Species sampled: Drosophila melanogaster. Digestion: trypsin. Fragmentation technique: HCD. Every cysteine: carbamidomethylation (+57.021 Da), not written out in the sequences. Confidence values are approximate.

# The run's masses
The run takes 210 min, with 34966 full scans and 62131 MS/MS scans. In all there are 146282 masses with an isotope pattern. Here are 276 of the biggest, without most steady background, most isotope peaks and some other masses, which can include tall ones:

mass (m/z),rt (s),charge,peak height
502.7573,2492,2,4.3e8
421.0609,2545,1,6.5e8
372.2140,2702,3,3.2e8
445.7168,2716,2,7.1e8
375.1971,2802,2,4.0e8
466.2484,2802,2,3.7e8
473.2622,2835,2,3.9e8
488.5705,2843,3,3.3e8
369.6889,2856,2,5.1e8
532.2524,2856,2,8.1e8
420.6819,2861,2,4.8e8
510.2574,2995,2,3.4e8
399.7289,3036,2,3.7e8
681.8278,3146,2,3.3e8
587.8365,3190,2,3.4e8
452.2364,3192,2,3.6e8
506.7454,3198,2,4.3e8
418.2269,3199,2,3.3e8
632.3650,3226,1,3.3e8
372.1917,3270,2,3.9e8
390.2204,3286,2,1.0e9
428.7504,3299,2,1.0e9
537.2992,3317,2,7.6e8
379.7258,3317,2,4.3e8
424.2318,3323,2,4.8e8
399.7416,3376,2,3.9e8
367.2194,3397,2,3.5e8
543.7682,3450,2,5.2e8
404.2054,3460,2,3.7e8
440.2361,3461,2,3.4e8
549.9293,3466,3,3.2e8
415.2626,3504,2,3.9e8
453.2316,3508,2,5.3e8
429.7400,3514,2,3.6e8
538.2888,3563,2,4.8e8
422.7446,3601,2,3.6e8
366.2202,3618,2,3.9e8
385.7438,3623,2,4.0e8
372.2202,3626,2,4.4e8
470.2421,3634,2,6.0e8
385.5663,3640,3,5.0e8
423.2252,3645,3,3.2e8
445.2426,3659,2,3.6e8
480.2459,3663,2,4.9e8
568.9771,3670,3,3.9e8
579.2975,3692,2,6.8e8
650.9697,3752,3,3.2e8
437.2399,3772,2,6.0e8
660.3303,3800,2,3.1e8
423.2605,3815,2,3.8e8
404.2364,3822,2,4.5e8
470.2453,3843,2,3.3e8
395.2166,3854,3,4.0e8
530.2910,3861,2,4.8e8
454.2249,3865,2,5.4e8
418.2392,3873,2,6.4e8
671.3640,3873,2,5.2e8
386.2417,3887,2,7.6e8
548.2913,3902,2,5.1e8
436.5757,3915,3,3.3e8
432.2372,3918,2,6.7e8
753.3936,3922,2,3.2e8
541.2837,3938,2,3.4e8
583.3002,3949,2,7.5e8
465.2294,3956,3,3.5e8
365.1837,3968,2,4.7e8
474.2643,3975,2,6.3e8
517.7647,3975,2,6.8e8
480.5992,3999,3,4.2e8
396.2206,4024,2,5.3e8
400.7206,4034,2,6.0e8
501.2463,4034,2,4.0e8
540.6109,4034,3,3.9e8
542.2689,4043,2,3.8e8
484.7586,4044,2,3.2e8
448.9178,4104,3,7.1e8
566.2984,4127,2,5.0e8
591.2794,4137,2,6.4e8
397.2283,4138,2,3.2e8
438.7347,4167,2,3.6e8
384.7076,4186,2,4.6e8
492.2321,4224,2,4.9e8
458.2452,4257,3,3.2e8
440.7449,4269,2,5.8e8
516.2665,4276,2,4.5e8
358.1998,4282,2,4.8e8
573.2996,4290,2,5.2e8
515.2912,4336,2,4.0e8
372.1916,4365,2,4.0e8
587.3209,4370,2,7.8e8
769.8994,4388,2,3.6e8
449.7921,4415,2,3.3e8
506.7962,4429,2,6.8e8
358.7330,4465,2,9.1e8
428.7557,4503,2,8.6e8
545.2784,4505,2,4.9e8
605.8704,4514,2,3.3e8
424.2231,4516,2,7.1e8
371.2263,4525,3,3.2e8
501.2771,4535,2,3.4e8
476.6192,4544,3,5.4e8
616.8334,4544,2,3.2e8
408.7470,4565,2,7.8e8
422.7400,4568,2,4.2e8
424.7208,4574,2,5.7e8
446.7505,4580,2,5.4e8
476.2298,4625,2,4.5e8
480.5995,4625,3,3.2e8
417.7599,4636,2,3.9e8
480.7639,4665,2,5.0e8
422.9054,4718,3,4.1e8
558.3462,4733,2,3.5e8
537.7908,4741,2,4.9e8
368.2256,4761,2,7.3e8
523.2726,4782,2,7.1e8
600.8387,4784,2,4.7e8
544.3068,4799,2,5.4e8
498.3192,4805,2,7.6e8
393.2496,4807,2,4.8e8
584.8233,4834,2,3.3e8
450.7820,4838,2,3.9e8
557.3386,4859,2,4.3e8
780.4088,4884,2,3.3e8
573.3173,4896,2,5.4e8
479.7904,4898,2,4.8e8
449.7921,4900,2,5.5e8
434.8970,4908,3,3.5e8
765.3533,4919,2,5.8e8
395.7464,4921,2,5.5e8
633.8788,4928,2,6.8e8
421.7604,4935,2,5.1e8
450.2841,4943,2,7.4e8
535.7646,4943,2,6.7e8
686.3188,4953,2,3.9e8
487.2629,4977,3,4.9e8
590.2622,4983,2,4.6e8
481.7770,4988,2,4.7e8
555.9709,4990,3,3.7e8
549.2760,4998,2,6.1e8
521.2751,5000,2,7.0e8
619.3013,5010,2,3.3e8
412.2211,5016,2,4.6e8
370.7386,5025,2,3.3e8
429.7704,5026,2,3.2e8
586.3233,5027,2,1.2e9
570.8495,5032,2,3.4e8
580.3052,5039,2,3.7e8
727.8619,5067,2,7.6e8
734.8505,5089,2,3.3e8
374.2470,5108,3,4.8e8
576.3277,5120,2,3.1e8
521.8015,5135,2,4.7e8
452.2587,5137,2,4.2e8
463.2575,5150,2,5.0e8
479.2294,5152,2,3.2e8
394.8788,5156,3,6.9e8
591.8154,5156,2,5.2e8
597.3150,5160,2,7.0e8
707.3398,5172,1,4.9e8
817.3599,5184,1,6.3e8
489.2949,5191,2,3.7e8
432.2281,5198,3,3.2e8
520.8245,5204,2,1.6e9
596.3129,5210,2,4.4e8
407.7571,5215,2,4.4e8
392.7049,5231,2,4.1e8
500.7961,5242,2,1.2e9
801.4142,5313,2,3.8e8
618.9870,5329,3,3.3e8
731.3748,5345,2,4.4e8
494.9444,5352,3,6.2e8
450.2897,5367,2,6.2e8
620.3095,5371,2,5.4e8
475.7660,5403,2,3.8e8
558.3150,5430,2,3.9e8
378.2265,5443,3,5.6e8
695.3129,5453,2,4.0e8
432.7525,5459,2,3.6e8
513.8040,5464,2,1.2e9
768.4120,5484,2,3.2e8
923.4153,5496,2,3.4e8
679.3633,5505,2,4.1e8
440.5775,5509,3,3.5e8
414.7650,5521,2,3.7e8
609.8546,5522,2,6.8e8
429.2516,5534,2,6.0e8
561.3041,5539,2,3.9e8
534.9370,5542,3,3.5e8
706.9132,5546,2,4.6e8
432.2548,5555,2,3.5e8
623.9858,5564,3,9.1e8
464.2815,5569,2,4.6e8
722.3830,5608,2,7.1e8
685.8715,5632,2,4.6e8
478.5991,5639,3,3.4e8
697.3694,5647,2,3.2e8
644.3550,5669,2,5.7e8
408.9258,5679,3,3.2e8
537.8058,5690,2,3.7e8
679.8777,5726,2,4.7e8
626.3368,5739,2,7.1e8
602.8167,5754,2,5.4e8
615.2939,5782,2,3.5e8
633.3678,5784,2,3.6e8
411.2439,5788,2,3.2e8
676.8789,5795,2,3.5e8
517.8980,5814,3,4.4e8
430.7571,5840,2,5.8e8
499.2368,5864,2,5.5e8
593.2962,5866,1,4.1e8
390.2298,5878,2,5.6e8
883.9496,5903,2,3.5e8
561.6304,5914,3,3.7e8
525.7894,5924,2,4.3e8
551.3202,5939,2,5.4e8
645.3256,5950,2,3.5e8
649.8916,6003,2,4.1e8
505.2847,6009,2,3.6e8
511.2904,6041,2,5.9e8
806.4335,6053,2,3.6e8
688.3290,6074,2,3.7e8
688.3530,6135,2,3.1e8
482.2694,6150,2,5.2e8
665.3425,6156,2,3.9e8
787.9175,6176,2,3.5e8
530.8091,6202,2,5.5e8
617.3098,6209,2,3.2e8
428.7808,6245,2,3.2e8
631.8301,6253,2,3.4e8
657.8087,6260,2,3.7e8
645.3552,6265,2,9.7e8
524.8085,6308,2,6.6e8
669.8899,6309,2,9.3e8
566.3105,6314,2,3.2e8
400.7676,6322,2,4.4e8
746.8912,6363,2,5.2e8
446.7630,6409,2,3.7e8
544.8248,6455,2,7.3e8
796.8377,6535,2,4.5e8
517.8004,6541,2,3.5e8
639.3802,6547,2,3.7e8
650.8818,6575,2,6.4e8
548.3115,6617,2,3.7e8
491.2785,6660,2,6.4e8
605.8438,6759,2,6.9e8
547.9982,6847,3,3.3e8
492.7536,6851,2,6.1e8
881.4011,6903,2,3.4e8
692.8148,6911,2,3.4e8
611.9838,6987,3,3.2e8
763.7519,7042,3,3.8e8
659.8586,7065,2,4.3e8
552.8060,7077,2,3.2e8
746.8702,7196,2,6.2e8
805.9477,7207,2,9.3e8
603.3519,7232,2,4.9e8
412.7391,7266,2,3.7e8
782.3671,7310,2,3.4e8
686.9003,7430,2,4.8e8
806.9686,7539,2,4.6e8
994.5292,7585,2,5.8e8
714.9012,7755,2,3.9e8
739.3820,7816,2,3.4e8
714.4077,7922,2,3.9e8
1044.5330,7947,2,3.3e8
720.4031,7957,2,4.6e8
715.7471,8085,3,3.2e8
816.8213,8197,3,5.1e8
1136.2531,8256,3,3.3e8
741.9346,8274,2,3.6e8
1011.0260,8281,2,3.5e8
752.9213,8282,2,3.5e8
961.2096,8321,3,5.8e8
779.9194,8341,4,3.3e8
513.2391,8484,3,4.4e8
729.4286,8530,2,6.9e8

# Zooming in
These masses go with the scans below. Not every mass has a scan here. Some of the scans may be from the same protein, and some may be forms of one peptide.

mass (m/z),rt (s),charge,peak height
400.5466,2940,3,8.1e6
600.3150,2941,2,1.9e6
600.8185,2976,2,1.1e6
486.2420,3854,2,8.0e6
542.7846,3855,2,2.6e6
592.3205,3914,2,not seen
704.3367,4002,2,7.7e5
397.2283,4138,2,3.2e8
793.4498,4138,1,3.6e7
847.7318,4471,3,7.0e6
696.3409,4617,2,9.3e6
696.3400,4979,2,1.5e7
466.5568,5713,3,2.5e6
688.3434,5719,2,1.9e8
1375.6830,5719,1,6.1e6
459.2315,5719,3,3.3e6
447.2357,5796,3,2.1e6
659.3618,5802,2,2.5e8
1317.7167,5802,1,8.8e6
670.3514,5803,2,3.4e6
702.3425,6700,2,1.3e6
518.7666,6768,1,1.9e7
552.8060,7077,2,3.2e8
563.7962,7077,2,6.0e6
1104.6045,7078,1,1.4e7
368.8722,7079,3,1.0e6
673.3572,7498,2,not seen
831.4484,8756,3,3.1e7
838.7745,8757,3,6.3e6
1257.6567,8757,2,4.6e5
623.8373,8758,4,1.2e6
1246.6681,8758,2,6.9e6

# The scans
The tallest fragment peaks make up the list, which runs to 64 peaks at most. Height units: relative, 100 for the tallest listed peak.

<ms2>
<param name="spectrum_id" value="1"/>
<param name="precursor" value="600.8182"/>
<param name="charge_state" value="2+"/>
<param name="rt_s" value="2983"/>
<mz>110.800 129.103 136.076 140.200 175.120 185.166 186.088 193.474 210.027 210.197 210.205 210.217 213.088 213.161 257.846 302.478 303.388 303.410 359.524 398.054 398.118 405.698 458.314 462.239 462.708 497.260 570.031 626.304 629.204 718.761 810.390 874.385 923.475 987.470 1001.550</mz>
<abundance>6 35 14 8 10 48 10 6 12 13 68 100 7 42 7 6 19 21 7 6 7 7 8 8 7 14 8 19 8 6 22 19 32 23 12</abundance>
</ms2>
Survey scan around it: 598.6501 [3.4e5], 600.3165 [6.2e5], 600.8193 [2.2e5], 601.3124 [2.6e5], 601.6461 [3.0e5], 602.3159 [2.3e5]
Top hit: VIITM(+15.99)EHNAR selected as M+1 (prob. 99%)
Labelled peaks: 185.166 -> a2+, 213.161 -> b2+, 923.475 -> y8-CH4SO+, 987.470 -> y8+, 810.390 -> y7-CH4SO+, 874.385 -> y7+, 626.304 -> y5+, 497.260 -> y4+, 175.120 -> y1+

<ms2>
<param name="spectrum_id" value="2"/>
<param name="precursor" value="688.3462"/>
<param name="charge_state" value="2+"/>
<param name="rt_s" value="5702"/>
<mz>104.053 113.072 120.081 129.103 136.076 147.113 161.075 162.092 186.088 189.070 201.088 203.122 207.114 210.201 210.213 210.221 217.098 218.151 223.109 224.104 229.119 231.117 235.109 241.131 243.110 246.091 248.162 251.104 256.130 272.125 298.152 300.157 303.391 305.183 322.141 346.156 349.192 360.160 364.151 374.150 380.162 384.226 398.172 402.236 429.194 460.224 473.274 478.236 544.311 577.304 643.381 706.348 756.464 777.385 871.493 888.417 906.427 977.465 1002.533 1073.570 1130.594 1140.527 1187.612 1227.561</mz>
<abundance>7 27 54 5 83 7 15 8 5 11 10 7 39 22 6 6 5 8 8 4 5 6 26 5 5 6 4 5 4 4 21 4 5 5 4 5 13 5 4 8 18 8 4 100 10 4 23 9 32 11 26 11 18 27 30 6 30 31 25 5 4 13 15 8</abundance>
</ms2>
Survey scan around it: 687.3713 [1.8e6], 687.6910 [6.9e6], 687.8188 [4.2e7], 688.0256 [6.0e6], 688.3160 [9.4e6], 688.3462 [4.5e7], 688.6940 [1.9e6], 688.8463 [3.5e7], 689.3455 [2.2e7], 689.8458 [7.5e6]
Top hit: GMGGAMDLVAAPGTK (prob. 90%)
Labelled peaks: 402.236 -> y4+, 544.311 -> y6+, 871.493 -> y9+, 643.381 -> y7+, 1002.533 -> y10+, 473.274 -> y5+, 756.464 -> y8+, 161.075 -> a2+, 1187.612 -> y13+, 189.070 -> b2+, 374.150 -> b5+, 384.226 -> y4-H2O+, 147.113 -> y1+, 104.053 -> imm. M, 246.091 -> b3+, 305.183 -> y3+, 129.103 -> y1-H2O+, 186.088 -> internal GGA, 346.156 -> a5+, 1073.570 -> y11+, 360.160 -> internal MDL, 256.130 -> internal PGT, 1130.594 -> y12+, 248.162 -> y2+
Likely also present: FSYAEAEVEMAK, charge 2, m/z 687.82; its peaks: 218.151 -> y2+, 235.109 -> b2+, 349.192 -> y3+, 398.172 -> b3+, 478.236 -> y4+, 577.304 -> y5+, 706.348 -> y6+, 777.385 -> y7+, 906.427 -> y8+, 977.465 -> y9+, 1140.527 -> y10+, 1227.561 -> y11+

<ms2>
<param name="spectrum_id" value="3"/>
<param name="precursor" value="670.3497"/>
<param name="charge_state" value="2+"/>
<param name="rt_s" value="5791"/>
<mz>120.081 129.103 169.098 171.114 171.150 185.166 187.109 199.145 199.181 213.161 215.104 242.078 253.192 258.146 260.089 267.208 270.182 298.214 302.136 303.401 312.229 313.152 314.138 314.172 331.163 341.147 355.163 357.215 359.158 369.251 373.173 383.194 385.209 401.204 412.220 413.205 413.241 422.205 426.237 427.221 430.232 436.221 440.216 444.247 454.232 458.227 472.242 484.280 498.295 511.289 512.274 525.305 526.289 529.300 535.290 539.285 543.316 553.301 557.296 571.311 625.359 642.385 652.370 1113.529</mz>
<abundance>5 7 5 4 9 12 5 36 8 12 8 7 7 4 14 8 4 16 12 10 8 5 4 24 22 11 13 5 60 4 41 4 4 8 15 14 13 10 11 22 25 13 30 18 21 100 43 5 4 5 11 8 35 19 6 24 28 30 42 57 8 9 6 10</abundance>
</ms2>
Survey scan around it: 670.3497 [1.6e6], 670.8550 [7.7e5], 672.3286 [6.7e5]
Top hit: ILDTCSLPLTGK plus a sodium ion in place of a proton (+21.982 Da), site not determined (prob. 40%) or other (prob. 60%)
Labelled peaks: 1113.529 -> y10+, 199.181 -> a2+, 129.103 -> y1-H2O+, 187.109 -> y2-NH3+, 498.295 -> y5-NH3+

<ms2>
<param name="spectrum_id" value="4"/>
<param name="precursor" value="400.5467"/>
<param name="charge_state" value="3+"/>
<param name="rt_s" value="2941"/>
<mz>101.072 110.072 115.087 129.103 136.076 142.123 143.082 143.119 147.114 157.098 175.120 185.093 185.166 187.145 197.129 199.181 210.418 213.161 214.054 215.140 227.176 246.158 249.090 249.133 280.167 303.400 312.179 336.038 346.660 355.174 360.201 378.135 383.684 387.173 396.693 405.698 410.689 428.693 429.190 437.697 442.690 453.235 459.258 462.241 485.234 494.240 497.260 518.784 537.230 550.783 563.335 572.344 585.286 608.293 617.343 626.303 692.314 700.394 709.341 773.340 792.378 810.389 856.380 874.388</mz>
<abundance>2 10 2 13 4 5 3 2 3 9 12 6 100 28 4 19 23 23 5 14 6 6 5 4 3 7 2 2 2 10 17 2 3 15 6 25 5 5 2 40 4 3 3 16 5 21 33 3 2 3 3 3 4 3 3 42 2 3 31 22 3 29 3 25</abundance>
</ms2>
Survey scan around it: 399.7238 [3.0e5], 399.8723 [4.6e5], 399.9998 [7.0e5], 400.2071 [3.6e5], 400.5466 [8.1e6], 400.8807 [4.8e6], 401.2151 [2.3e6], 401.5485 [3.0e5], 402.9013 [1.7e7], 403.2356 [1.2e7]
Top hit: VIITM(+15.99)EHNAR (prob. 99%)
Labelled peaks: 185.166 -> a2+, 626.303 -> y5+, 437.697 -> y7++, 497.260 -> y4+, 709.341 -> y6-CH4SO+, 810.389 -> y7-CH4SO+, 187.145 -> internal IT-CO, 405.698 -> y7-CH4SO++, 874.388 -> y7+, 213.161 -> b2+, 773.340 -> y6+, 494.240 -> y8++, 199.181 -> internal II-CO, 360.201 -> y3+, 462.241 -> y8-CH4SO++, 387.173 -> y6++, 215.140 -> internal IT, 175.120 -> y1+, 110.072 -> imm. H, 355.174 -> y6-CH4SO++, 227.176 -> internal II, 246.158 -> y2+, 249.090 -> internal TM(+15.99), 428.693 -> y7-H2O++, 485.234 -> y8-H2O++, 249.133 -> y4++, 197.129 -> internal IT-H2O, 608.293 -> y5-H2O+, 550.783 -> y9++, 518.784 -> y9-CH4SO++, 856.380 -> y7-H2O+, 378.135 -> internal TM(+15.99)E

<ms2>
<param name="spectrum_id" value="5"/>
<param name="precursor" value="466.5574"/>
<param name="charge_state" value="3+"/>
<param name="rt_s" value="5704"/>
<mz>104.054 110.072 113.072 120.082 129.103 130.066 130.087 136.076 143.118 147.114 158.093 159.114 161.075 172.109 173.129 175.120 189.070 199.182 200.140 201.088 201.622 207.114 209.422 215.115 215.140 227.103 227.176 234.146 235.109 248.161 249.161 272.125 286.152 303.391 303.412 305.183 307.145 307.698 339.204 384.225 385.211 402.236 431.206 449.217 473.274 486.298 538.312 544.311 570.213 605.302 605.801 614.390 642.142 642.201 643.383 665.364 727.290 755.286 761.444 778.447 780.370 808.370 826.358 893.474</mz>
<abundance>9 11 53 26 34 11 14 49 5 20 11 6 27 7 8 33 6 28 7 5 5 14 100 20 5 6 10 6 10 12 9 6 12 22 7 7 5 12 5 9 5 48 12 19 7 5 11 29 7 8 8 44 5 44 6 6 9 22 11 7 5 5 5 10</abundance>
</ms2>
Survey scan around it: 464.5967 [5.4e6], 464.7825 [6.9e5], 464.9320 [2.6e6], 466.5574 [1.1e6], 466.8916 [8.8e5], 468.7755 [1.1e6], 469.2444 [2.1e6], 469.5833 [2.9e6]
Compared with scan 2, this peptide measures about 21.97 Da heavier. Shared peaks include that scan's b2+, y1+, y2+, y3+, y4+, y5+, y6+ and y7+. Moved by the same mass: scan 2's y9+ to 893.474.
Top hit: GMGGAMDLVAAPGTK plus a sodium ion in place of a proton (+21.982 Da), site not determined (prob. 90%)
Labelled peaks: 402.236 -> y4+, 642.201 -> b7+, 129.103 -> y1-H2O+, 544.311 -> y6+, 161.075 -> a2+, 755.286 -> b8+, 147.114 -> y1+, 130.087 -> y1-NH3+, 248.161 -> y2+, 893.474 -> y9+, 727.290 -> a8+, 384.225 -> y4-H2O+, 104.054 -> imm. M, 605.801 -> y13++ isotope, 605.302 -> y13++, 473.274 -> y5+, 305.183 -> y3+, 189.070 -> b2+, 643.383 -> y7+, 385.211 -> y4-NH3+, 339.204 -> internal VAAP, 201.622 -> y4++

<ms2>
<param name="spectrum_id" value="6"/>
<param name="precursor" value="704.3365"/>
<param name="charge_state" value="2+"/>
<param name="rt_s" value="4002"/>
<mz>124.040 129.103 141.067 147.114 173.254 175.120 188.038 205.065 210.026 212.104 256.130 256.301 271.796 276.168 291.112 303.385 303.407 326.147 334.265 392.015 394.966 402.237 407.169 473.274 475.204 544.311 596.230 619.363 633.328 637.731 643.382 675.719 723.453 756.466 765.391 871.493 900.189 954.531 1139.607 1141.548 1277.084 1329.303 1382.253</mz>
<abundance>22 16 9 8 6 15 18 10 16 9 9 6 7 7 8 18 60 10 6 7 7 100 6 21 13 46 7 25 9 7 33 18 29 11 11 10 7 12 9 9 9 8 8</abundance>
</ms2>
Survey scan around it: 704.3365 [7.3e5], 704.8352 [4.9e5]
Relative to scan 2, the neutral mass is about 31.98 Da heavier. Recurring here: scan 2's y1+, y4+, y5+, y6+, y7+, y8+ and y9+.
Top hit: GM(+15.99)GGAM(+15.99)DLVAAPGTK (prob. 99%)
Labelled peaks: 402.237 -> y4+, 544.311 -> y6+, 643.382 -> y7+, 473.274 -> y5+, 129.103 -> y1-H2O+, 954.531 -> y10-CH4SO+, 756.466 -> y8+, 326.147 -> b5-CH4SO+, 871.493 -> y9+, 205.065 -> b2+, 1139.607 -> y13-CH4SO+, 256.130 -> internal PGT, 141.067 -> b2-CH4SO+, 147.114 -> y1+

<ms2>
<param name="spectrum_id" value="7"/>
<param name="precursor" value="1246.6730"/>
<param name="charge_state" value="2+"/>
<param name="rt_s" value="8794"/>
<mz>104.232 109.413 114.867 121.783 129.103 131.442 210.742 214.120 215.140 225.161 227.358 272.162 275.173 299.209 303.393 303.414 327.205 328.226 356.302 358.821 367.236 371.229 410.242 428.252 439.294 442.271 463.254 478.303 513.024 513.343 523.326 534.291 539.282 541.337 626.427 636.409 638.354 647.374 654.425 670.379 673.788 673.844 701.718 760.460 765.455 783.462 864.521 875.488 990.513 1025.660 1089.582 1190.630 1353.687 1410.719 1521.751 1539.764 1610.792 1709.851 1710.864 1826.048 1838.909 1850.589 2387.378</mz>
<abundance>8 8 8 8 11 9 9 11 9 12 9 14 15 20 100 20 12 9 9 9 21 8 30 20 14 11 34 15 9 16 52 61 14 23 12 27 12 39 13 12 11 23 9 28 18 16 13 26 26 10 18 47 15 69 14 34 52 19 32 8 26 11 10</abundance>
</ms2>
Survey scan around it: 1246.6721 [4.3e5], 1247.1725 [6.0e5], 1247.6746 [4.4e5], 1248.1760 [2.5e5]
Top hit: GVGLTLIEVAEGYTVDDIIASTGAK (prob. 90%)
Labelled peaks: 1410.719 -> y14+, 534.291 -> y6+, 523.326 -> b6-H2O+, 1610.792 -> y16+, 1190.630 -> y12+, 647.374 -> y7+, 463.254 -> y5+, 1539.764 -> y15+, 1710.864 -> y17+ isotope, 410.242 -> b5-H2O+, 760.460 -> y8+, 636.409 -> b7-H2O+, 990.513 -> y10+, 875.488 -> y9+, 1838.909 -> y18+, 541.337 -> b6+, 299.209 -> a4+, 428.252 -> b5+, 1709.851 -> y17+, 1089.582 -> y11+, 765.455 -> b8-H2O+, 783.462 -> b8+, 513.343 -> a6+, 275.173 -> y3+, 1353.687 -> y13+, 272.162 -> internal GLT, 1521.751 -> y15-H2O+, 864.521 -> b9-H2O+, 654.425 -> b7+, 626.427 -> a7+, 327.205 -> b4+, 214.120 -> b3+, 129.103 -> a2+, 215.140 -> internal LT, 328.226 -> internal LTL, 371.229 -> internal VGLT

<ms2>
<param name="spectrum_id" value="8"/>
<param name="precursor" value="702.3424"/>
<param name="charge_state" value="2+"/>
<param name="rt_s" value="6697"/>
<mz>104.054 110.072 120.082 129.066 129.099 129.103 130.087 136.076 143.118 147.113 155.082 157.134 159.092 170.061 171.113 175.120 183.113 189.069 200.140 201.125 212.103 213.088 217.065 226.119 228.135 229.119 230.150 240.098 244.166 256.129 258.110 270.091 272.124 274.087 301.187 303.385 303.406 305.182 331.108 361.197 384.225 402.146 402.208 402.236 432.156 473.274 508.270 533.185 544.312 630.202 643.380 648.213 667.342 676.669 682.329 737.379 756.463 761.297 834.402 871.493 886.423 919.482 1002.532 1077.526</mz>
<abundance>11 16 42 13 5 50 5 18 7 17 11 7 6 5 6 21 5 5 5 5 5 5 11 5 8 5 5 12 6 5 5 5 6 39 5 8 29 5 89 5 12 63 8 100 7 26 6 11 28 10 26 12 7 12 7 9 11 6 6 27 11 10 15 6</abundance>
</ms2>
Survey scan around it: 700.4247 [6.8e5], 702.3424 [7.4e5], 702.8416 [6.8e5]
Relative to scan 2, the neutral mass is about 27.99 Da heavier. Recurring here: scan 2's y3+, y4+, y5+, y6+, y7+, y8+, y9+ and y10+. Moved by the same mass: scan 2's b2+ to 217.065, b3+ to 274.087, b5+ to 402.146.
Top hit: (+27.99)-GMGGAMDLVAAPGTK (prob. 90%)
Labelled peaks: 402.236 -> y4+, 331.108 -> b4+, 402.146 -> b5+, 129.103 -> y1-H2O+, 274.087 -> b3+, 544.312 -> y6+, 871.493 -> y9+, 643.380 -> y7+, 473.274 -> y5+, 147.113 -> y1+, 1002.532 -> y10+, 129.066 -> internal GA, 648.213 -> b7+, 384.225 -> y4-H2O+, 756.463 -> y8+, 533.185 -> b6+, 217.065 -> b2+, 155.082 -> internal PG, 104.054 -> imm. M, 630.202 -> b7-H2O+, 143.118 -> internal VA-CO, 171.113 -> internal VA, 761.297 -> b8+, 256.129 -> internal PGT, 229.119 -> internal DL, 230.150 -> y2-H2O+, 189.069 -> a2+, 201.125 -> internal DL-CO, 305.182 -> y3+, 130.087 -> y1-NH3+, 226.119 -> internal APG

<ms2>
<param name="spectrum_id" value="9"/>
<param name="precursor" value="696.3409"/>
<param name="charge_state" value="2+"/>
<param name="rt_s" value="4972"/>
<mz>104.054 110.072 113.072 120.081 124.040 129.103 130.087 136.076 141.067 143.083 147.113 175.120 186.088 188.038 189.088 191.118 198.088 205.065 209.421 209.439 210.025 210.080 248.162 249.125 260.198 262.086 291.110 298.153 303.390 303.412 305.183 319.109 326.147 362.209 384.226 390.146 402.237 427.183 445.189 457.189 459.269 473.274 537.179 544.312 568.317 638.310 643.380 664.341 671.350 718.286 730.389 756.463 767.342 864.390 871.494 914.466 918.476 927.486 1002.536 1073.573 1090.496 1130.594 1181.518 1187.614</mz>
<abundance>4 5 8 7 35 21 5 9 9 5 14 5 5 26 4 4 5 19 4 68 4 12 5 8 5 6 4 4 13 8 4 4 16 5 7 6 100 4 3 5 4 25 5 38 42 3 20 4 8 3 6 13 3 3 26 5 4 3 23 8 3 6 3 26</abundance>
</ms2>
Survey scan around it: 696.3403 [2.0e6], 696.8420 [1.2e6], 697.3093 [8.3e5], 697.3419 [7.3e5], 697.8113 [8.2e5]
Against scan 6, the neutral mass is about 15.99 Da lighter. Shared peaks include that scan's b2+, y1+, y4+, y5+, y6+, y7+, y8+ and y9+.
Top hit: GM(+15.99)GGAMDLVAAPGTK (prob. 99%)
Labelled peaks: 402.237 -> y4+, 544.312 -> y6+, 1187.614 -> y13+, 871.494 -> y9+, 473.274 -> y5+, 1002.536 -> y10+, 129.103 -> y1-H2O+, 643.380 -> y7+, 205.065 -> b2+, 326.147 -> b5-CH4SO+, 147.113 -> y1+, 756.463 -> y8+, 141.067 -> b2-CH4SO+, 1073.573 -> y11+, 384.226 -> y4-H2O+, 262.086 -> b3+, 1130.594 -> y12+, 390.146 -> b5+, 457.189 -> b6-CH4SO+, 143.083 -> internal AA, 248.162 -> y2+, 198.088 -> b3-CH4SO+, 186.088 -> internal GGA, 130.087 -> y1-NH3+, 305.183 -> y3+, 104.054 -> imm. M, 319.109 -> b4+, 664.341 -> precursor-CH4SO++

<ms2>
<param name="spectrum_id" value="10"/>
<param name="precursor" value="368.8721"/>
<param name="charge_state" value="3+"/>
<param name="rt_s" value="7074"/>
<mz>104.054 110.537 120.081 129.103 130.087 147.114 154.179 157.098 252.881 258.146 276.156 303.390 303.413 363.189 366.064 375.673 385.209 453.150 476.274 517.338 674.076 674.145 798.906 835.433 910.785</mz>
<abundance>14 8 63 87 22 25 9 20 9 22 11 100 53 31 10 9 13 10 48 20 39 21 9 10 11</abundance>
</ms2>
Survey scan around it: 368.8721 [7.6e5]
Top hit: GVIDMIISEK (prob. 99%)
Labelled peaks: 129.103 -> a2+, 476.274 -> y4+, 363.189 -> y3+, 147.114 -> y1+, 130.087 -> y1-NH3+, 258.146 -> y2-H2O+, 157.098 -> b2+, 104.054 -> imm. M, 385.209 -> b4+, 276.156 -> y2+, 835.433 -> y7+

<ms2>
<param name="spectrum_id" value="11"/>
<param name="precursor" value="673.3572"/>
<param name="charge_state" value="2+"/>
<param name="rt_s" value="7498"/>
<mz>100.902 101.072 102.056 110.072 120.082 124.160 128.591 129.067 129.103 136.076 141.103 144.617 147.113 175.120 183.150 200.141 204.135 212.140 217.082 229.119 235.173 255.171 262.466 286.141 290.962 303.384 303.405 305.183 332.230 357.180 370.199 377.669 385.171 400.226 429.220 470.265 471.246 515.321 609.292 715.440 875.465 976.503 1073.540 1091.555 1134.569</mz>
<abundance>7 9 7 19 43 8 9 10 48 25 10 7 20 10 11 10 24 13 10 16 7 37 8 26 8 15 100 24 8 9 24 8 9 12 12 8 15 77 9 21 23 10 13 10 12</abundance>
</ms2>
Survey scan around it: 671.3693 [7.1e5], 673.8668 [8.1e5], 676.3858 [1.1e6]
Top hit: (+27.99)-ILDTCSLPLTGK (prob. 85%) or other (prob. 15%)
Labelled peaks: 515.321 -> y5+, 129.103 -> y1-H2O+, 255.171 -> b2+, 204.135 -> y2+, 305.183 -> y3+, 370.199 -> b3+, 875.465 -> y8+, 715.440 -> y7+, 147.113 -> y1+, 471.246 -> b4+, 1073.540 -> y10-H2O+, 1091.555 -> y10+

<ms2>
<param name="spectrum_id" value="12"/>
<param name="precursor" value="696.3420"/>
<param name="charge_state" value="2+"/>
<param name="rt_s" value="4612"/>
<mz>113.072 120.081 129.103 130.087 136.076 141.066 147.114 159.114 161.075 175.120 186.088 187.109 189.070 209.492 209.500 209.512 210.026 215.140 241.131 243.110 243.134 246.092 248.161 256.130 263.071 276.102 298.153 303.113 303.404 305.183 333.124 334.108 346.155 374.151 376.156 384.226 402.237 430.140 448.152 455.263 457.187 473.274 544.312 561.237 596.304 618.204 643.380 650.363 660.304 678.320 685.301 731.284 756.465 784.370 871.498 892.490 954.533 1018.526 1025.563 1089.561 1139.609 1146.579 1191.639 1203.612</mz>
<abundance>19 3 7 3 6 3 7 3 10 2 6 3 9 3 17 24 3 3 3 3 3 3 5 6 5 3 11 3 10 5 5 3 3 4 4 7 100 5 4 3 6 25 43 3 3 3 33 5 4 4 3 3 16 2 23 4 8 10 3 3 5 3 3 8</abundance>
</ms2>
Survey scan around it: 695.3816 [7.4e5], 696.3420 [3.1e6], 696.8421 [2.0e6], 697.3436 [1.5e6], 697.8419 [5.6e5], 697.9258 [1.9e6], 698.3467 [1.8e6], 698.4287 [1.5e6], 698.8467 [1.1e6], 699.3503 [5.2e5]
The same precursor as scan 9, but 6 min earlier. A modification may sit on another residue here, which would move the fragments between the two sites. The peaks in common include that scan's y2+, y3+, y4+, y5+, y6+, y7+, y8+ and y9+.
Top hit: GMGGAM(+15.99)DLVAAPGTK (prob. 99%)
Labelled peaks: 402.237 -> y4+, 544.312 -> y6+, 643.380 -> y7+, 473.274 -> y5+, 871.498 -> y9+, 756.465 -> y8+, 1018.526 -> y10+, 161.075 -> a2+, 189.070 -> b2+, 954.533 -> y10-CH4SO+, 1203.612 -> y13+, 384.226 -> y4-H2O+, 129.103 -> y1-H2O+, 147.114 -> y1+, 186.088 -> internal GGA, 256.130 -> internal PGT, 457.187 -> b6-CH4SO+, 1139.609 -> y13-CH4SO+, 305.183 -> y3+, 263.071 -> internal M(+15.99)D, 333.124 -> internal GGAM(+15.99), 248.161 -> y2+, 376.156 -> internal M(+15.99)DL, 374.151 -> b5+, 455.263 -> y5-H2O+, 1089.561 -> y11+, 246.092 -> b3+, 130.087 -> y1-NH3+, 334.108 -> internal AM(+15.99)D, 346.155 -> a5+, 1025.563 -> y11-CH4SO+, 276.102 -> internal GAM(+15.99), 731.284 -> b8-H2O+, 303.113 -> b4+, 1146.579 -> y12+, 618.204 -> b7-H2O+, 685.301 -> b8-CH4SO+, 784.370 -> b9-CH4SO+

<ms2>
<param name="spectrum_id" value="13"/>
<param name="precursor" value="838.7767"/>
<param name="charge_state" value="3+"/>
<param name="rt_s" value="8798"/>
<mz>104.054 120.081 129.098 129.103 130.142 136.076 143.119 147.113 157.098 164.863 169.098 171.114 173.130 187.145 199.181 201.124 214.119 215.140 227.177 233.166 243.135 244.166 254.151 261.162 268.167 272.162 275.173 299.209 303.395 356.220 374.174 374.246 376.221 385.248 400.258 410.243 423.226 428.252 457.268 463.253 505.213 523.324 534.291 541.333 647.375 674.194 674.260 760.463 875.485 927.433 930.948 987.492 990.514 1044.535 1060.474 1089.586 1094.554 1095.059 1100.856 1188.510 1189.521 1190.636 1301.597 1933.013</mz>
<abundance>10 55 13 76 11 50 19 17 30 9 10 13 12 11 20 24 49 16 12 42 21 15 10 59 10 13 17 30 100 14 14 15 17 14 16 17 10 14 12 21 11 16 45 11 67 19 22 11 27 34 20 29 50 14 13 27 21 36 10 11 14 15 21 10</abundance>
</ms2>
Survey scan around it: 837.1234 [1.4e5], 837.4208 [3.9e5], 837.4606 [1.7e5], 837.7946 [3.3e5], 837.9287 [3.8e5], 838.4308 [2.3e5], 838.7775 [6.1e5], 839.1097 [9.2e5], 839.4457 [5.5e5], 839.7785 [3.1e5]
Against scan 7, the neutral mass is about 21.98 Da heavier. Shared peaks include that scan's y5+, y6+, y7+, y8+, y9+, y10+, y11+ and y12+.
Top hit: GVGLTLIEVAEGYTVDDIIASTGAK, carrying a sodium ion in place of a proton (+21.982 Da) at an undetermined site (prob. 90%)
Labelled peaks: 129.103 -> a2+, 647.375 -> y7+, 136.076 -> imm. Y, 990.514 -> y10+, 214.119 -> b3+, 534.291 -> y6+, 1095.059 -> y21++ isotope, 157.098 -> b2+, 987.492 -> y19++, 1089.586 -> y11+, 875.485 -> y9+, 201.124 -> y2-NH3+, 463.253 -> y5+, 1094.554 -> y21++, 930.948 -> y18++, 199.181 -> internal LI-CO, 143.119 -> internal GL-CO, 275.173 -> y3+, 376.221 -> y4+, 147.113 -> y1+, 410.243 -> b5-H2O+, 523.324 -> b6-H2O+, 400.258 -> a5+, 215.140 -> internal LT, 1190.636 -> y12+, 428.252 -> b5+, 385.248 -> internal GLTL, 272.162 -> internal GLT, 171.114 -> internal GL, 227.177 -> internal LI, 541.333 -> b6+, 187.145 -> internal LT-CO, 760.463 -> y8+, 254.151 -> internal GLT-H2O

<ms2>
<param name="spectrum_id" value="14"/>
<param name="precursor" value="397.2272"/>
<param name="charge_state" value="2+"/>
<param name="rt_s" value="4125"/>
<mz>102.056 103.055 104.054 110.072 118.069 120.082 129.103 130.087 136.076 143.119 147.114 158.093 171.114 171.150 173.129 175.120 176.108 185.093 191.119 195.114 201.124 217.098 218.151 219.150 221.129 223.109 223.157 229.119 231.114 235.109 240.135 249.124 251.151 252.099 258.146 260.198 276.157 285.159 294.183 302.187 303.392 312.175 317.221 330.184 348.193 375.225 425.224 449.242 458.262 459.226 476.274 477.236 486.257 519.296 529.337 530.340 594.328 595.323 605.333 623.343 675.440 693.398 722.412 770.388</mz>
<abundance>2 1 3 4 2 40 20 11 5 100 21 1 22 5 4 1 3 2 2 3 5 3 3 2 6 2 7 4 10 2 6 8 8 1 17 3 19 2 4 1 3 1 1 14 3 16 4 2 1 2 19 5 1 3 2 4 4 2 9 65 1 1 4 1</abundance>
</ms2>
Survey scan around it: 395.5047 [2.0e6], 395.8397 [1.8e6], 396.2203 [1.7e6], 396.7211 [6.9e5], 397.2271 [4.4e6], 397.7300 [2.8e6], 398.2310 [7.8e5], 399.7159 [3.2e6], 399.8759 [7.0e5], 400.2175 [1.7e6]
Top hit: AVFTVEK (prob. 99%)
Labelled peaks: 143.119 -> a2+, 623.343 -> y5+, 120.082 -> imm. F, 171.114 -> b2+, 147.114 -> y1+, 129.103 -> y1-H2O+, 276.157 -> y2+, 476.274 -> y4+, 258.146 -> y2-H2O+, 375.225 -> y3+, 330.184 -> internal VFT-H2O, 130.087 -> y1-NH3+, 231.114 -> internal FT-H2O, 605.333 -> y5-H2O+, 249.124 -> internal FT, 221.129 -> internal FT-CO, 201.124 -> internal TV, 477.236 -> internal FTVE, 229.119 -> internal VE, 173.129 -> internal TV-CO, 722.412 -> y6+, 348.193 -> internal VFT, 102.056 -> imm. E, 458.262 -> y4-H2O+, 312.175 -> y5++

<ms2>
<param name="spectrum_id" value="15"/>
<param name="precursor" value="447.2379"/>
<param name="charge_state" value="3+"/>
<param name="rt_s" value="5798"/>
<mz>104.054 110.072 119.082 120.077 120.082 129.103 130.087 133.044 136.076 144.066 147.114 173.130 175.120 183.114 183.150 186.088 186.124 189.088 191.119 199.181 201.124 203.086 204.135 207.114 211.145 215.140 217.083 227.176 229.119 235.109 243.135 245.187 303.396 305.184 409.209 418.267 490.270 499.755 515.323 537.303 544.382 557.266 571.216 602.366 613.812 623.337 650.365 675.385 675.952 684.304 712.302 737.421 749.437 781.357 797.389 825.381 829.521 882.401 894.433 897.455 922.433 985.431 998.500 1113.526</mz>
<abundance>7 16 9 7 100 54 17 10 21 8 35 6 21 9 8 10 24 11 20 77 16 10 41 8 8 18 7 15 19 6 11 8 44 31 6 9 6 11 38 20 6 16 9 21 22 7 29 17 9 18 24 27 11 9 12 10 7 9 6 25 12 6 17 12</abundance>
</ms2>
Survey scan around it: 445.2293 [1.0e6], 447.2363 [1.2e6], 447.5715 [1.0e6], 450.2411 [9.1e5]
Top hit: no peptide assigned

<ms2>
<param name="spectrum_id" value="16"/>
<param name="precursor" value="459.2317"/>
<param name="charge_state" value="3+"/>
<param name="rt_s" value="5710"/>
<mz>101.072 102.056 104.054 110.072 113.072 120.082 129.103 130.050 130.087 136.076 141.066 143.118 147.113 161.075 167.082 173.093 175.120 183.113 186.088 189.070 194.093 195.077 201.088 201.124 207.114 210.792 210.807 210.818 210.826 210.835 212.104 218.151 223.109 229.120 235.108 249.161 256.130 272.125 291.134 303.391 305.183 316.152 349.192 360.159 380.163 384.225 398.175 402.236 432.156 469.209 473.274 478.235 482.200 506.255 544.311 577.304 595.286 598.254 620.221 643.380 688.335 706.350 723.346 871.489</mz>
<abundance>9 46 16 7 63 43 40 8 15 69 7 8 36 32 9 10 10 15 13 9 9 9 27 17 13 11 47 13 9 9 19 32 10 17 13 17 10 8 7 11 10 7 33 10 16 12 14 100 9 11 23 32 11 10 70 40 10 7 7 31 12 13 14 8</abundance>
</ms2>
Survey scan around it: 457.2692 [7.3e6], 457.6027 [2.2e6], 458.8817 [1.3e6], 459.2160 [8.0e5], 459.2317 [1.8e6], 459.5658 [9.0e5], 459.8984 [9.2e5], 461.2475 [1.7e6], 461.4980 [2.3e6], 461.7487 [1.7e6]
The same neutral mass as scan 2, in a different charge state and at about the same time. Recurring here: scan 2's b2+, y1+, y3+, y4+, y5+, y6+, y7+ and y9+.
Top hit: GMGGAMDLVAAPGTK (prob. 99%)
Labelled peaks: 402.236 -> y4+, 544.311 -> y6+, 129.103 -> y1-H2O+, 147.113 -> y1+, 161.075 -> a2+, 643.380 -> y7+, 473.274 -> y5+, 104.054 -> imm. M, 130.087 -> y1-NH3+, 186.088 -> internal GGA, 384.225 -> y4-H2O+, 256.130 -> internal PGT, 305.183 -> y3+, 360.159 -> internal MDL, 189.070 -> b2+, 871.489 -> y9+, 620.221 -> b7+
Likely also present: FSYAEAEVEMAK, charge 3, m/z 458.88; its peaks: 218.151 -> y2+, 235.108 -> b2+, 349.192 -> y3+, 398.175 -> b3+, 469.209 -> b4+, 478.235 -> y4+, 577.304 -> y5+, 598.254 -> b5+, 706.350 -> y6+

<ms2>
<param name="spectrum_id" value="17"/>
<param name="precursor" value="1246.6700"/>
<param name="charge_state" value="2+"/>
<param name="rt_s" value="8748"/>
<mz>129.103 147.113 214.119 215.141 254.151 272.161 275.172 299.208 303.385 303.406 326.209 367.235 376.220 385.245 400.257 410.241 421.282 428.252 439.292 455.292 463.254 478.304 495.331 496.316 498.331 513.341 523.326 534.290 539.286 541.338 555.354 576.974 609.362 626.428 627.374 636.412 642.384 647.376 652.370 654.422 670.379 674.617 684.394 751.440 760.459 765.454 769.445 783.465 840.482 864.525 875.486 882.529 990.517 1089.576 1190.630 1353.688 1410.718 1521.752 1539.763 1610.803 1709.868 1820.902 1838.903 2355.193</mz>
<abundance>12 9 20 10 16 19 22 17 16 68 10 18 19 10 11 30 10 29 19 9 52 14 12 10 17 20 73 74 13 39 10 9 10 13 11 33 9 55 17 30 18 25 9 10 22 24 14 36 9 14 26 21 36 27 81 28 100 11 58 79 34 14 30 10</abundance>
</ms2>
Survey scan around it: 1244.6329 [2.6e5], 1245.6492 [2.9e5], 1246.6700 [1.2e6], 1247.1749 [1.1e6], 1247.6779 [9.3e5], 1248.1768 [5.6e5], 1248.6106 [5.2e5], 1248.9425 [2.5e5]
The same precursor as scan 7. Shared peaks include that scan's y11+, y12+, y13+, y14+, y15+, y16+, y17+ and y18+.
Top hit: GVGLTLIEVAEGYTVDDIIASTGAK (prob. 99%)
Labelled peaks: 1410.718 -> y14+, 1190.630 -> y12+, 1610.803 -> y16+, 534.290 -> y6+, 523.326 -> b6-H2O+, 1539.763 -> y15+, 647.376 -> y7+, 463.254 -> y5+, 541.338 -> b6+, 990.517 -> y10+, 783.465 -> b8+, 1709.868 -> y17+, 636.412 -> b7-H2O+, 654.422 -> b7+, 1838.903 -> y18+, 410.241 -> b5-H2O+, 428.252 -> b5+, 1353.688 -> y13+, 1089.576 -> y11+, 875.486 -> y9+, 765.454 -> b8-H2O+, 760.459 -> y8+, 275.172 -> y3+, 882.529 -> b9+, 513.341 -> a6+, 214.119 -> b3+, 272.161 -> internal GLT, 376.220 -> y4+, 254.151 -> internal GLT-H2O, 1820.902 -> y18-H2O+, 864.525 -> b9-H2O+, 626.428 -> a7+, 129.103 -> a2+, 1521.752 -> y15-H2O+, 400.257 -> a5+, 385.245 -> internal GLTL, 215.141 -> internal LT, 147.113 -> y1+, 455.292 -> internal LIEV

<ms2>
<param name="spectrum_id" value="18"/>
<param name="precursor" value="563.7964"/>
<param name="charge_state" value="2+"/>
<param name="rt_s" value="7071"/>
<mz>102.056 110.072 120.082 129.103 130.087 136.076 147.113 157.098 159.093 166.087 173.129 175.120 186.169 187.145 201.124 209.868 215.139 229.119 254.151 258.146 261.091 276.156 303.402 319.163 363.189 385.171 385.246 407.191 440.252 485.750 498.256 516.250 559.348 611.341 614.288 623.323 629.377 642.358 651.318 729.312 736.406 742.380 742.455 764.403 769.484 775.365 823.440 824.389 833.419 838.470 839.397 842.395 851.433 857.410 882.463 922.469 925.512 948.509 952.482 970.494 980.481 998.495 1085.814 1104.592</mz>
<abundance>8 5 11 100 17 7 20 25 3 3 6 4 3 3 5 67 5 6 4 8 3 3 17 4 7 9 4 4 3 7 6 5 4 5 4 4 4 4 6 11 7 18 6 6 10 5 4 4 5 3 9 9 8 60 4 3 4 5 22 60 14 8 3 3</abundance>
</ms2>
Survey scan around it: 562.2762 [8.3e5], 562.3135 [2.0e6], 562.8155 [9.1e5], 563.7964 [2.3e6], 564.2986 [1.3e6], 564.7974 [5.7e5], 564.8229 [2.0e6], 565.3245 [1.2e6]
Top hit: no confident match

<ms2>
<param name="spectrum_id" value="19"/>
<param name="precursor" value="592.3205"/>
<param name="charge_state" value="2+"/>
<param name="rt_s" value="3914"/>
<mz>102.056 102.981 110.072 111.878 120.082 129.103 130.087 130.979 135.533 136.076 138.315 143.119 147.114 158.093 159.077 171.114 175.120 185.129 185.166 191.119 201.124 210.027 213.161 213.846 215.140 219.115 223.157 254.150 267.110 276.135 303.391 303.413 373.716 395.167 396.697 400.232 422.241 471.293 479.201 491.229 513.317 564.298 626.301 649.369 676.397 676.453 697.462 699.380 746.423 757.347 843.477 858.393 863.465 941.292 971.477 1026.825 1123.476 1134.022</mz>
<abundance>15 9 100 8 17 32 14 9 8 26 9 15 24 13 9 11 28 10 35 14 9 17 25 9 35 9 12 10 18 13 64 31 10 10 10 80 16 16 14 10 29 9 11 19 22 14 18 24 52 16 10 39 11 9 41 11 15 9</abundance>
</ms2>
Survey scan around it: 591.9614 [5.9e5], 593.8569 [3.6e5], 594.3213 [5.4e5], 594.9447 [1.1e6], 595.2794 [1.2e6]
Relative to scan 4, the neutral mass is about 15.99 Da lighter. The peaks in common include that scan's b2+, y1+ and y5+. Moved by the same mass: that scan's y6+ to 757.347, y7+ to 858.393.
Top hit: VIITMEHNAR (prob. 99%)
Labelled peaks: 110.072 -> imm. H, 971.477 -> y8+, 858.393 -> y7+, 185.166 -> a2+, 175.120 -> y1+, 213.161 -> b2+, 757.347 -> y6+, 102.056 -> imm. E, 158.093 -> y1-NH3+, 626.301 -> y5+

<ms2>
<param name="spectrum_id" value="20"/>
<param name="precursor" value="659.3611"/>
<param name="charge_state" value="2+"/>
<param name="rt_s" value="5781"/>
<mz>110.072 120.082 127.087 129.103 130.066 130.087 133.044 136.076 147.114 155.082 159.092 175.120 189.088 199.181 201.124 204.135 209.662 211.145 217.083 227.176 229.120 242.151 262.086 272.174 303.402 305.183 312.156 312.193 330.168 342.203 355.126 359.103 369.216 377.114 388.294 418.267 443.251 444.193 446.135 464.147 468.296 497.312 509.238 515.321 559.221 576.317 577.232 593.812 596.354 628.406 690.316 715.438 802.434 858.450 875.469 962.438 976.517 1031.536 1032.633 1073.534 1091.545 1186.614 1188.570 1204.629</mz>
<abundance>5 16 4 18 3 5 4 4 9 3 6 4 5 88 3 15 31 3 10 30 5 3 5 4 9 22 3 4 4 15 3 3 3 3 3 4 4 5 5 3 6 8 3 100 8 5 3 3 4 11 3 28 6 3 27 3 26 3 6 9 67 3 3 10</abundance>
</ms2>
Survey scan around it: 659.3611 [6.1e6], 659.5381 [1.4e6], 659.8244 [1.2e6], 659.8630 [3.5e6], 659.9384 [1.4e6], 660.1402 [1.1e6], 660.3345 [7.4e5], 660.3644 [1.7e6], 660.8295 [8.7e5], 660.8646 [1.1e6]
Compared with scan 11, this peptide measures about 27.99 Da lighter. Recurring here: scan 11's y1+, y2+, y3+, y5+, y7+, y8+ and y10+. Moved by the same mass: that scan's b2+ to 227.176, b3+ to 342.203, b4+ to 443.251.
Top hit: ILDTCSLPLTGK (prob. 99%)
Labelled peaks: 515.321 -> y5+, 199.181 -> a2+, 1091.545 -> y10+, 227.176 -> b2+, 715.438 -> y7+, 875.469 -> y8+, 976.517 -> y9+, 305.183 -> y3+, 129.103 -> y1-H2O+, 204.135 -> y2+, 342.203 -> b3+, 628.406 -> y6+, 1204.629 -> y11+, 217.083 -> internal DT, 1073.534 -> y10-H2O+, 147.114 -> y1+, 497.312 -> y5-H2O+, 229.120 -> internal LD, 262.086 -> internal TC, 189.088 -> internal DT-CO, 130.087 -> y1-NH3+, 312.193 -> internal PLT, 330.168 -> internal LDT, 443.251 -> b4+, 133.044 -> imm. C(cam), 418.267 -> y4+, 593.812 -> y11-H2O++, 690.316 -> b6+, 201.124 -> internal SL, 359.103 -> internal DTC-H2O, 464.147 -> internal DTCS, 377.114 -> internal DTC, 312.156 -> internal LDT-H2O, 369.216 -> internal PLTG, 211.145 -> internal LP, 1186.614 -> y11-H2O+, 858.450 -> y8-NH3+

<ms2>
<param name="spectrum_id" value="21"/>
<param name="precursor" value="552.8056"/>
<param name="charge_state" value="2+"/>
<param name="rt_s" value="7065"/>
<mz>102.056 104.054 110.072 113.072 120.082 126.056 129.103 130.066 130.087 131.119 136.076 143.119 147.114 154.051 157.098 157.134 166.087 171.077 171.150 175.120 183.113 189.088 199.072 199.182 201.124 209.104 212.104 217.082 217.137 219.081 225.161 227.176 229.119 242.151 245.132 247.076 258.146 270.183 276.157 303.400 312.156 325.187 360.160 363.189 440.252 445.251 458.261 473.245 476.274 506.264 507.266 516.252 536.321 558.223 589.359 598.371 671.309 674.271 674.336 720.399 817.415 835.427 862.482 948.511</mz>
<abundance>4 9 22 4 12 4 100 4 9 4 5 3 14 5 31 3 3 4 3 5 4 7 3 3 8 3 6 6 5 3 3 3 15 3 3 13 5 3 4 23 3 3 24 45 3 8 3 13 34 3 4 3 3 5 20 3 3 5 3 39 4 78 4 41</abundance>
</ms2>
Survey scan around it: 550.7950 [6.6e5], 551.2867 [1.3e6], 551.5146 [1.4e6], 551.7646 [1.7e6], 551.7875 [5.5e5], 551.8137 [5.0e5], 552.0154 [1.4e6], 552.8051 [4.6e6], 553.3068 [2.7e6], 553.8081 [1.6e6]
The same neutral mass as scan 10, at another charge and at about the same time. Recurring here: scan 10's b2+, y1+, y2+, y3+, y4+ and y7+.
Top hit: GVIDMIISEK (prob. 99%)
Labelled peaks: 129.103 -> a2+, 835.427 -> y7+, 363.189 -> y3+, 948.511 -> y8+, 720.399 -> y6+, 476.274 -> y4+, 157.098 -> b2+, 360.160 -> internal IDM, 589.359 -> y5+, 229.119 -> internal ID, 147.114 -> y1+, 247.076 -> internal DM, 473.245 -> internal IDMI, 104.054 -> imm. M, 130.087 -> y1-NH3+, 445.251 -> internal MIIS, 201.124 -> internal IS, 189.088 -> internal SE-CO, 217.082 -> internal SE, 217.137 -> internal MI-CO, 258.146 -> y2-H2O+, 817.415 -> y7-H2O+, 183.113 -> internal IS-H2O, 276.157 -> y2+, 102.056 -> imm. E, 516.252 -> b5+, 245.132 -> internal MI, 199.182 -> internal II-CO, 270.183 -> b3+, 458.261 -> y4-H2O+, 227.176 -> internal II, 199.072 -> internal SE-H2O, 219.081 -> internal DM-CO

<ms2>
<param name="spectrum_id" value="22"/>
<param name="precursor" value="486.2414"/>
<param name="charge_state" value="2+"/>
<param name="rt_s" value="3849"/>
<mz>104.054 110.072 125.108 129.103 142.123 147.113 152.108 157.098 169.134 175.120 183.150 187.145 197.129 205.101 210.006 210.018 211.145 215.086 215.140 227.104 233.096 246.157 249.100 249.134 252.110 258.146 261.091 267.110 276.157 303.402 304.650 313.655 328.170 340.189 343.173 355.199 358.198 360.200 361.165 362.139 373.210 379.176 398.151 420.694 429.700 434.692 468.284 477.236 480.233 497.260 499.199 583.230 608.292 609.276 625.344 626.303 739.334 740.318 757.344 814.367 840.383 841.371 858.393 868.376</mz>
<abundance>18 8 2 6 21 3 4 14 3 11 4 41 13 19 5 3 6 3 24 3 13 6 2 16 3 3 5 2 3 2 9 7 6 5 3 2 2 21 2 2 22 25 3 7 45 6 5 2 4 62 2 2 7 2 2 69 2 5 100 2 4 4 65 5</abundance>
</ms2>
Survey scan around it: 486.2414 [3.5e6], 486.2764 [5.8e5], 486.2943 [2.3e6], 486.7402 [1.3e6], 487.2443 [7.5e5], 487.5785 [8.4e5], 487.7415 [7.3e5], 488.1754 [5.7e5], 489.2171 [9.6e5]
Relative to scan 19, the neutral mass is about 212.16 Da lighter. Shared peaks include that scan's y1+, y5+, y6+ and y7+.
Top hit: ITMEHNAR (prob. 99%)
Labelled peaks: 757.344 -> y6+, 626.303 -> y5+, 858.393 -> y7+, 497.260 -> y4+, 429.700 -> y7++, 187.145 -> a2+, 379.176 -> y6++, 215.140 -> b2+, 360.200 -> y3+, 205.101 -> internal TM-CO, 104.054 -> imm. M, 249.134 -> y4++, 197.129 -> b2-H2O+, 233.096 -> internal TM, 175.120 -> y1+, 304.650 -> y5-H2O++, 110.072 -> imm. H, 313.655 -> y5++, 420.694 -> y7-H2O++, 608.292 -> y5-H2O+, 246.157 -> y2+, 328.170 -> b3-H2O+, 261.091 -> internal ME, 740.318 -> y6-NH3+, 840.383 -> y7-H2O+, 480.233 -> y4-NH3+, 841.371 -> y7-NH3+, 343.173 -> y3-NH3+, 252.110 -> internal HN, 398.151 -> internal MEH, 215.086 -> internal TM-H2O, 609.276 -> y5-NH3+, 267.110 -> internal EH, 249.100 -> internal EH-H2O, 362.139 -> internal TME, 739.334 -> y6-H2O+, 477.236 -> precursor-H2O++, 499.199 -> internal TMEH

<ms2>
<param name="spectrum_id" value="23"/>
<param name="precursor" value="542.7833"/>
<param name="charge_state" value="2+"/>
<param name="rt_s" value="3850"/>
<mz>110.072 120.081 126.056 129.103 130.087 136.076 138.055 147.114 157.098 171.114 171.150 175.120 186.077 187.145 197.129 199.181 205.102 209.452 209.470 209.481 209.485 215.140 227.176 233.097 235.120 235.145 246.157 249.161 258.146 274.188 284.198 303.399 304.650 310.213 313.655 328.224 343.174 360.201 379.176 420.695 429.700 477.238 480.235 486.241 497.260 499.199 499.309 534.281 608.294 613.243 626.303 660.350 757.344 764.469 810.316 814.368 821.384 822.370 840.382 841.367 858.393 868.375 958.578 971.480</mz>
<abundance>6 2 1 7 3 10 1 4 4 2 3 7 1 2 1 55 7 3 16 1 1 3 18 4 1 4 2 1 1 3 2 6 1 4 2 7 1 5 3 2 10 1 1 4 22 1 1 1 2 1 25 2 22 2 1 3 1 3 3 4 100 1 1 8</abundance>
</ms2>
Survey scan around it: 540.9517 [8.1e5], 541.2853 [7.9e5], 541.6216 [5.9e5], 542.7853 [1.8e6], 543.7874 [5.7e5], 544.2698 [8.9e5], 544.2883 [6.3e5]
Compared with scan 19, this peptide measures about 99.07 Da lighter. The peaks in common include scan 19's y1+, y5+, y6+, y7+ and y8+.
Top hit: IITMEHNAR (prob. 99%)
Labelled peaks: 858.393 -> y7+, 199.181 -> a2+, 626.303 -> y5+, 757.344 -> y6+, 497.260 -> y4+, 227.176 -> b2+, 429.700 -> y7++, 971.480 -> y8+, 175.120 -> y1+, 328.224 -> b3+, 205.102 -> internal TM-CO, 110.072 -> imm. H, 360.201 -> y3+, 233.097 -> internal TM, 841.367 -> y7-NH3+, 310.213 -> b3-H2O+, 486.241 -> y8++, 215.140 -> internal IT, 379.176 -> y6++, 840.382 -> y7-H2O+, 246.157 -> y2+, 420.695 -> y7-H2O++, 187.145 -> internal IT-CO, 313.655 -> y5++, 608.294 -> y5-H2O+, 499.199 -> internal TMEH, 197.129 -> internal IT-H2O, 343.174 -> y3-NH3+, 480.235 -> y4-NH3+, 304.650 -> y5-H2O++, 477.238 -> y8-H2O++

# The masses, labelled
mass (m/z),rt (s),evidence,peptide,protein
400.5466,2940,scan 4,VIITM(+15.99)EHNAR,Scot
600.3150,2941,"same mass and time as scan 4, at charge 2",VIITM(+15.99)EHNAR,Scot
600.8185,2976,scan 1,VIITM(+15.99)EHNAR selected as M+1,Scot
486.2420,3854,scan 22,ITMEHNAR,Scot
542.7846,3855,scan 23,IITMEHNAR,Scot
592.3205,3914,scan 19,VIITMEHNAR,Scot
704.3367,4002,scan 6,GM(+15.99)GGAM(+15.99)DLVAAPGTK,Scot
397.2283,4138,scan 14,AVFTVEK,Scot
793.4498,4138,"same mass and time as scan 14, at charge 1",AVFTVEK,Scot
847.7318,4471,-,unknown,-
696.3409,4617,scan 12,GMGGAM(+15.99)DLVAAPGTK,Scot
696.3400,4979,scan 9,GM(+15.99)GGAMDLVAAPGTK,Scot
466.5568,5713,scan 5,"GMGGAMDLVAAPGTK and a sodium ion in place of a proton (+21.982 Da), position not fixed by the fragments",Scot
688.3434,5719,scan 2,GMGGAMDLVAAPGTK,Scot
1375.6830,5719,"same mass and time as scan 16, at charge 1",GMGGAMDLVAAPGTK,Scot
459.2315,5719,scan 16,GMGGAMDLVAAPGTK,Scot
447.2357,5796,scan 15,unknown,-
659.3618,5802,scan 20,ILDTCSLPLTGK,Scot
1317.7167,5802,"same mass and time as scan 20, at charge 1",ILDTCSLPLTGK,Scot
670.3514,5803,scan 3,ILDTCSLPLTGK with a sodium ion in place of a proton (+21.982 Da); the site is not settled (only a guess),"Scot, if the peptide is right"
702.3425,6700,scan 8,(+27.99)-GMGGAMDLVAAPGTK,Scot
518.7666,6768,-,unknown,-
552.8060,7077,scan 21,GVIDMIISEK,Scot
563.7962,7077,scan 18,unknown,-
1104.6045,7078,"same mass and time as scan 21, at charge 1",GVIDMIISEK,Scot
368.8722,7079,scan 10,GVIDMIISEK,Scot
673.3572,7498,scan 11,(+27.99)-ILDTCSLPLTGK,Scot
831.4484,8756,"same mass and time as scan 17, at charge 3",GVGLTLIEVAEGYTVDDIIASTGAK,Scot
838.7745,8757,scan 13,GVGLTLIEVAEGYTVDDIIASTGAK with a sodium ion in place of a proton (+21.982 Da); the site is not settled,Scot
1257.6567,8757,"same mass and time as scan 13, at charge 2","GVGLTLIEVAEGYTVDDIIASTGAK and a sodium ion in place of a proton (+21.982 Da), position not fixed by the fragments",Scot
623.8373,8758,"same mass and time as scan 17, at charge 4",GVGLTLIEVAEGYTVDDIIASTGAK,Scot
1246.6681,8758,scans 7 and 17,GVGLTLIEVAEGYTVDDIIASTGAK,Scot

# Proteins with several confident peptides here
- Scans 1, 2, 4, 5, 6, 7, 8, 9, 10, 11, 12, 13, 14, 16, 17, 19, 20, 21, 22 and 23: 8 peptides of Succinyl-CoA:3-ketoacid-coenzyme A transferase, mitochondrial (Scot, Q9W058). These scans cover residues 418-442 and 448-501 of its 516 residues. Scan 3 may belong here too.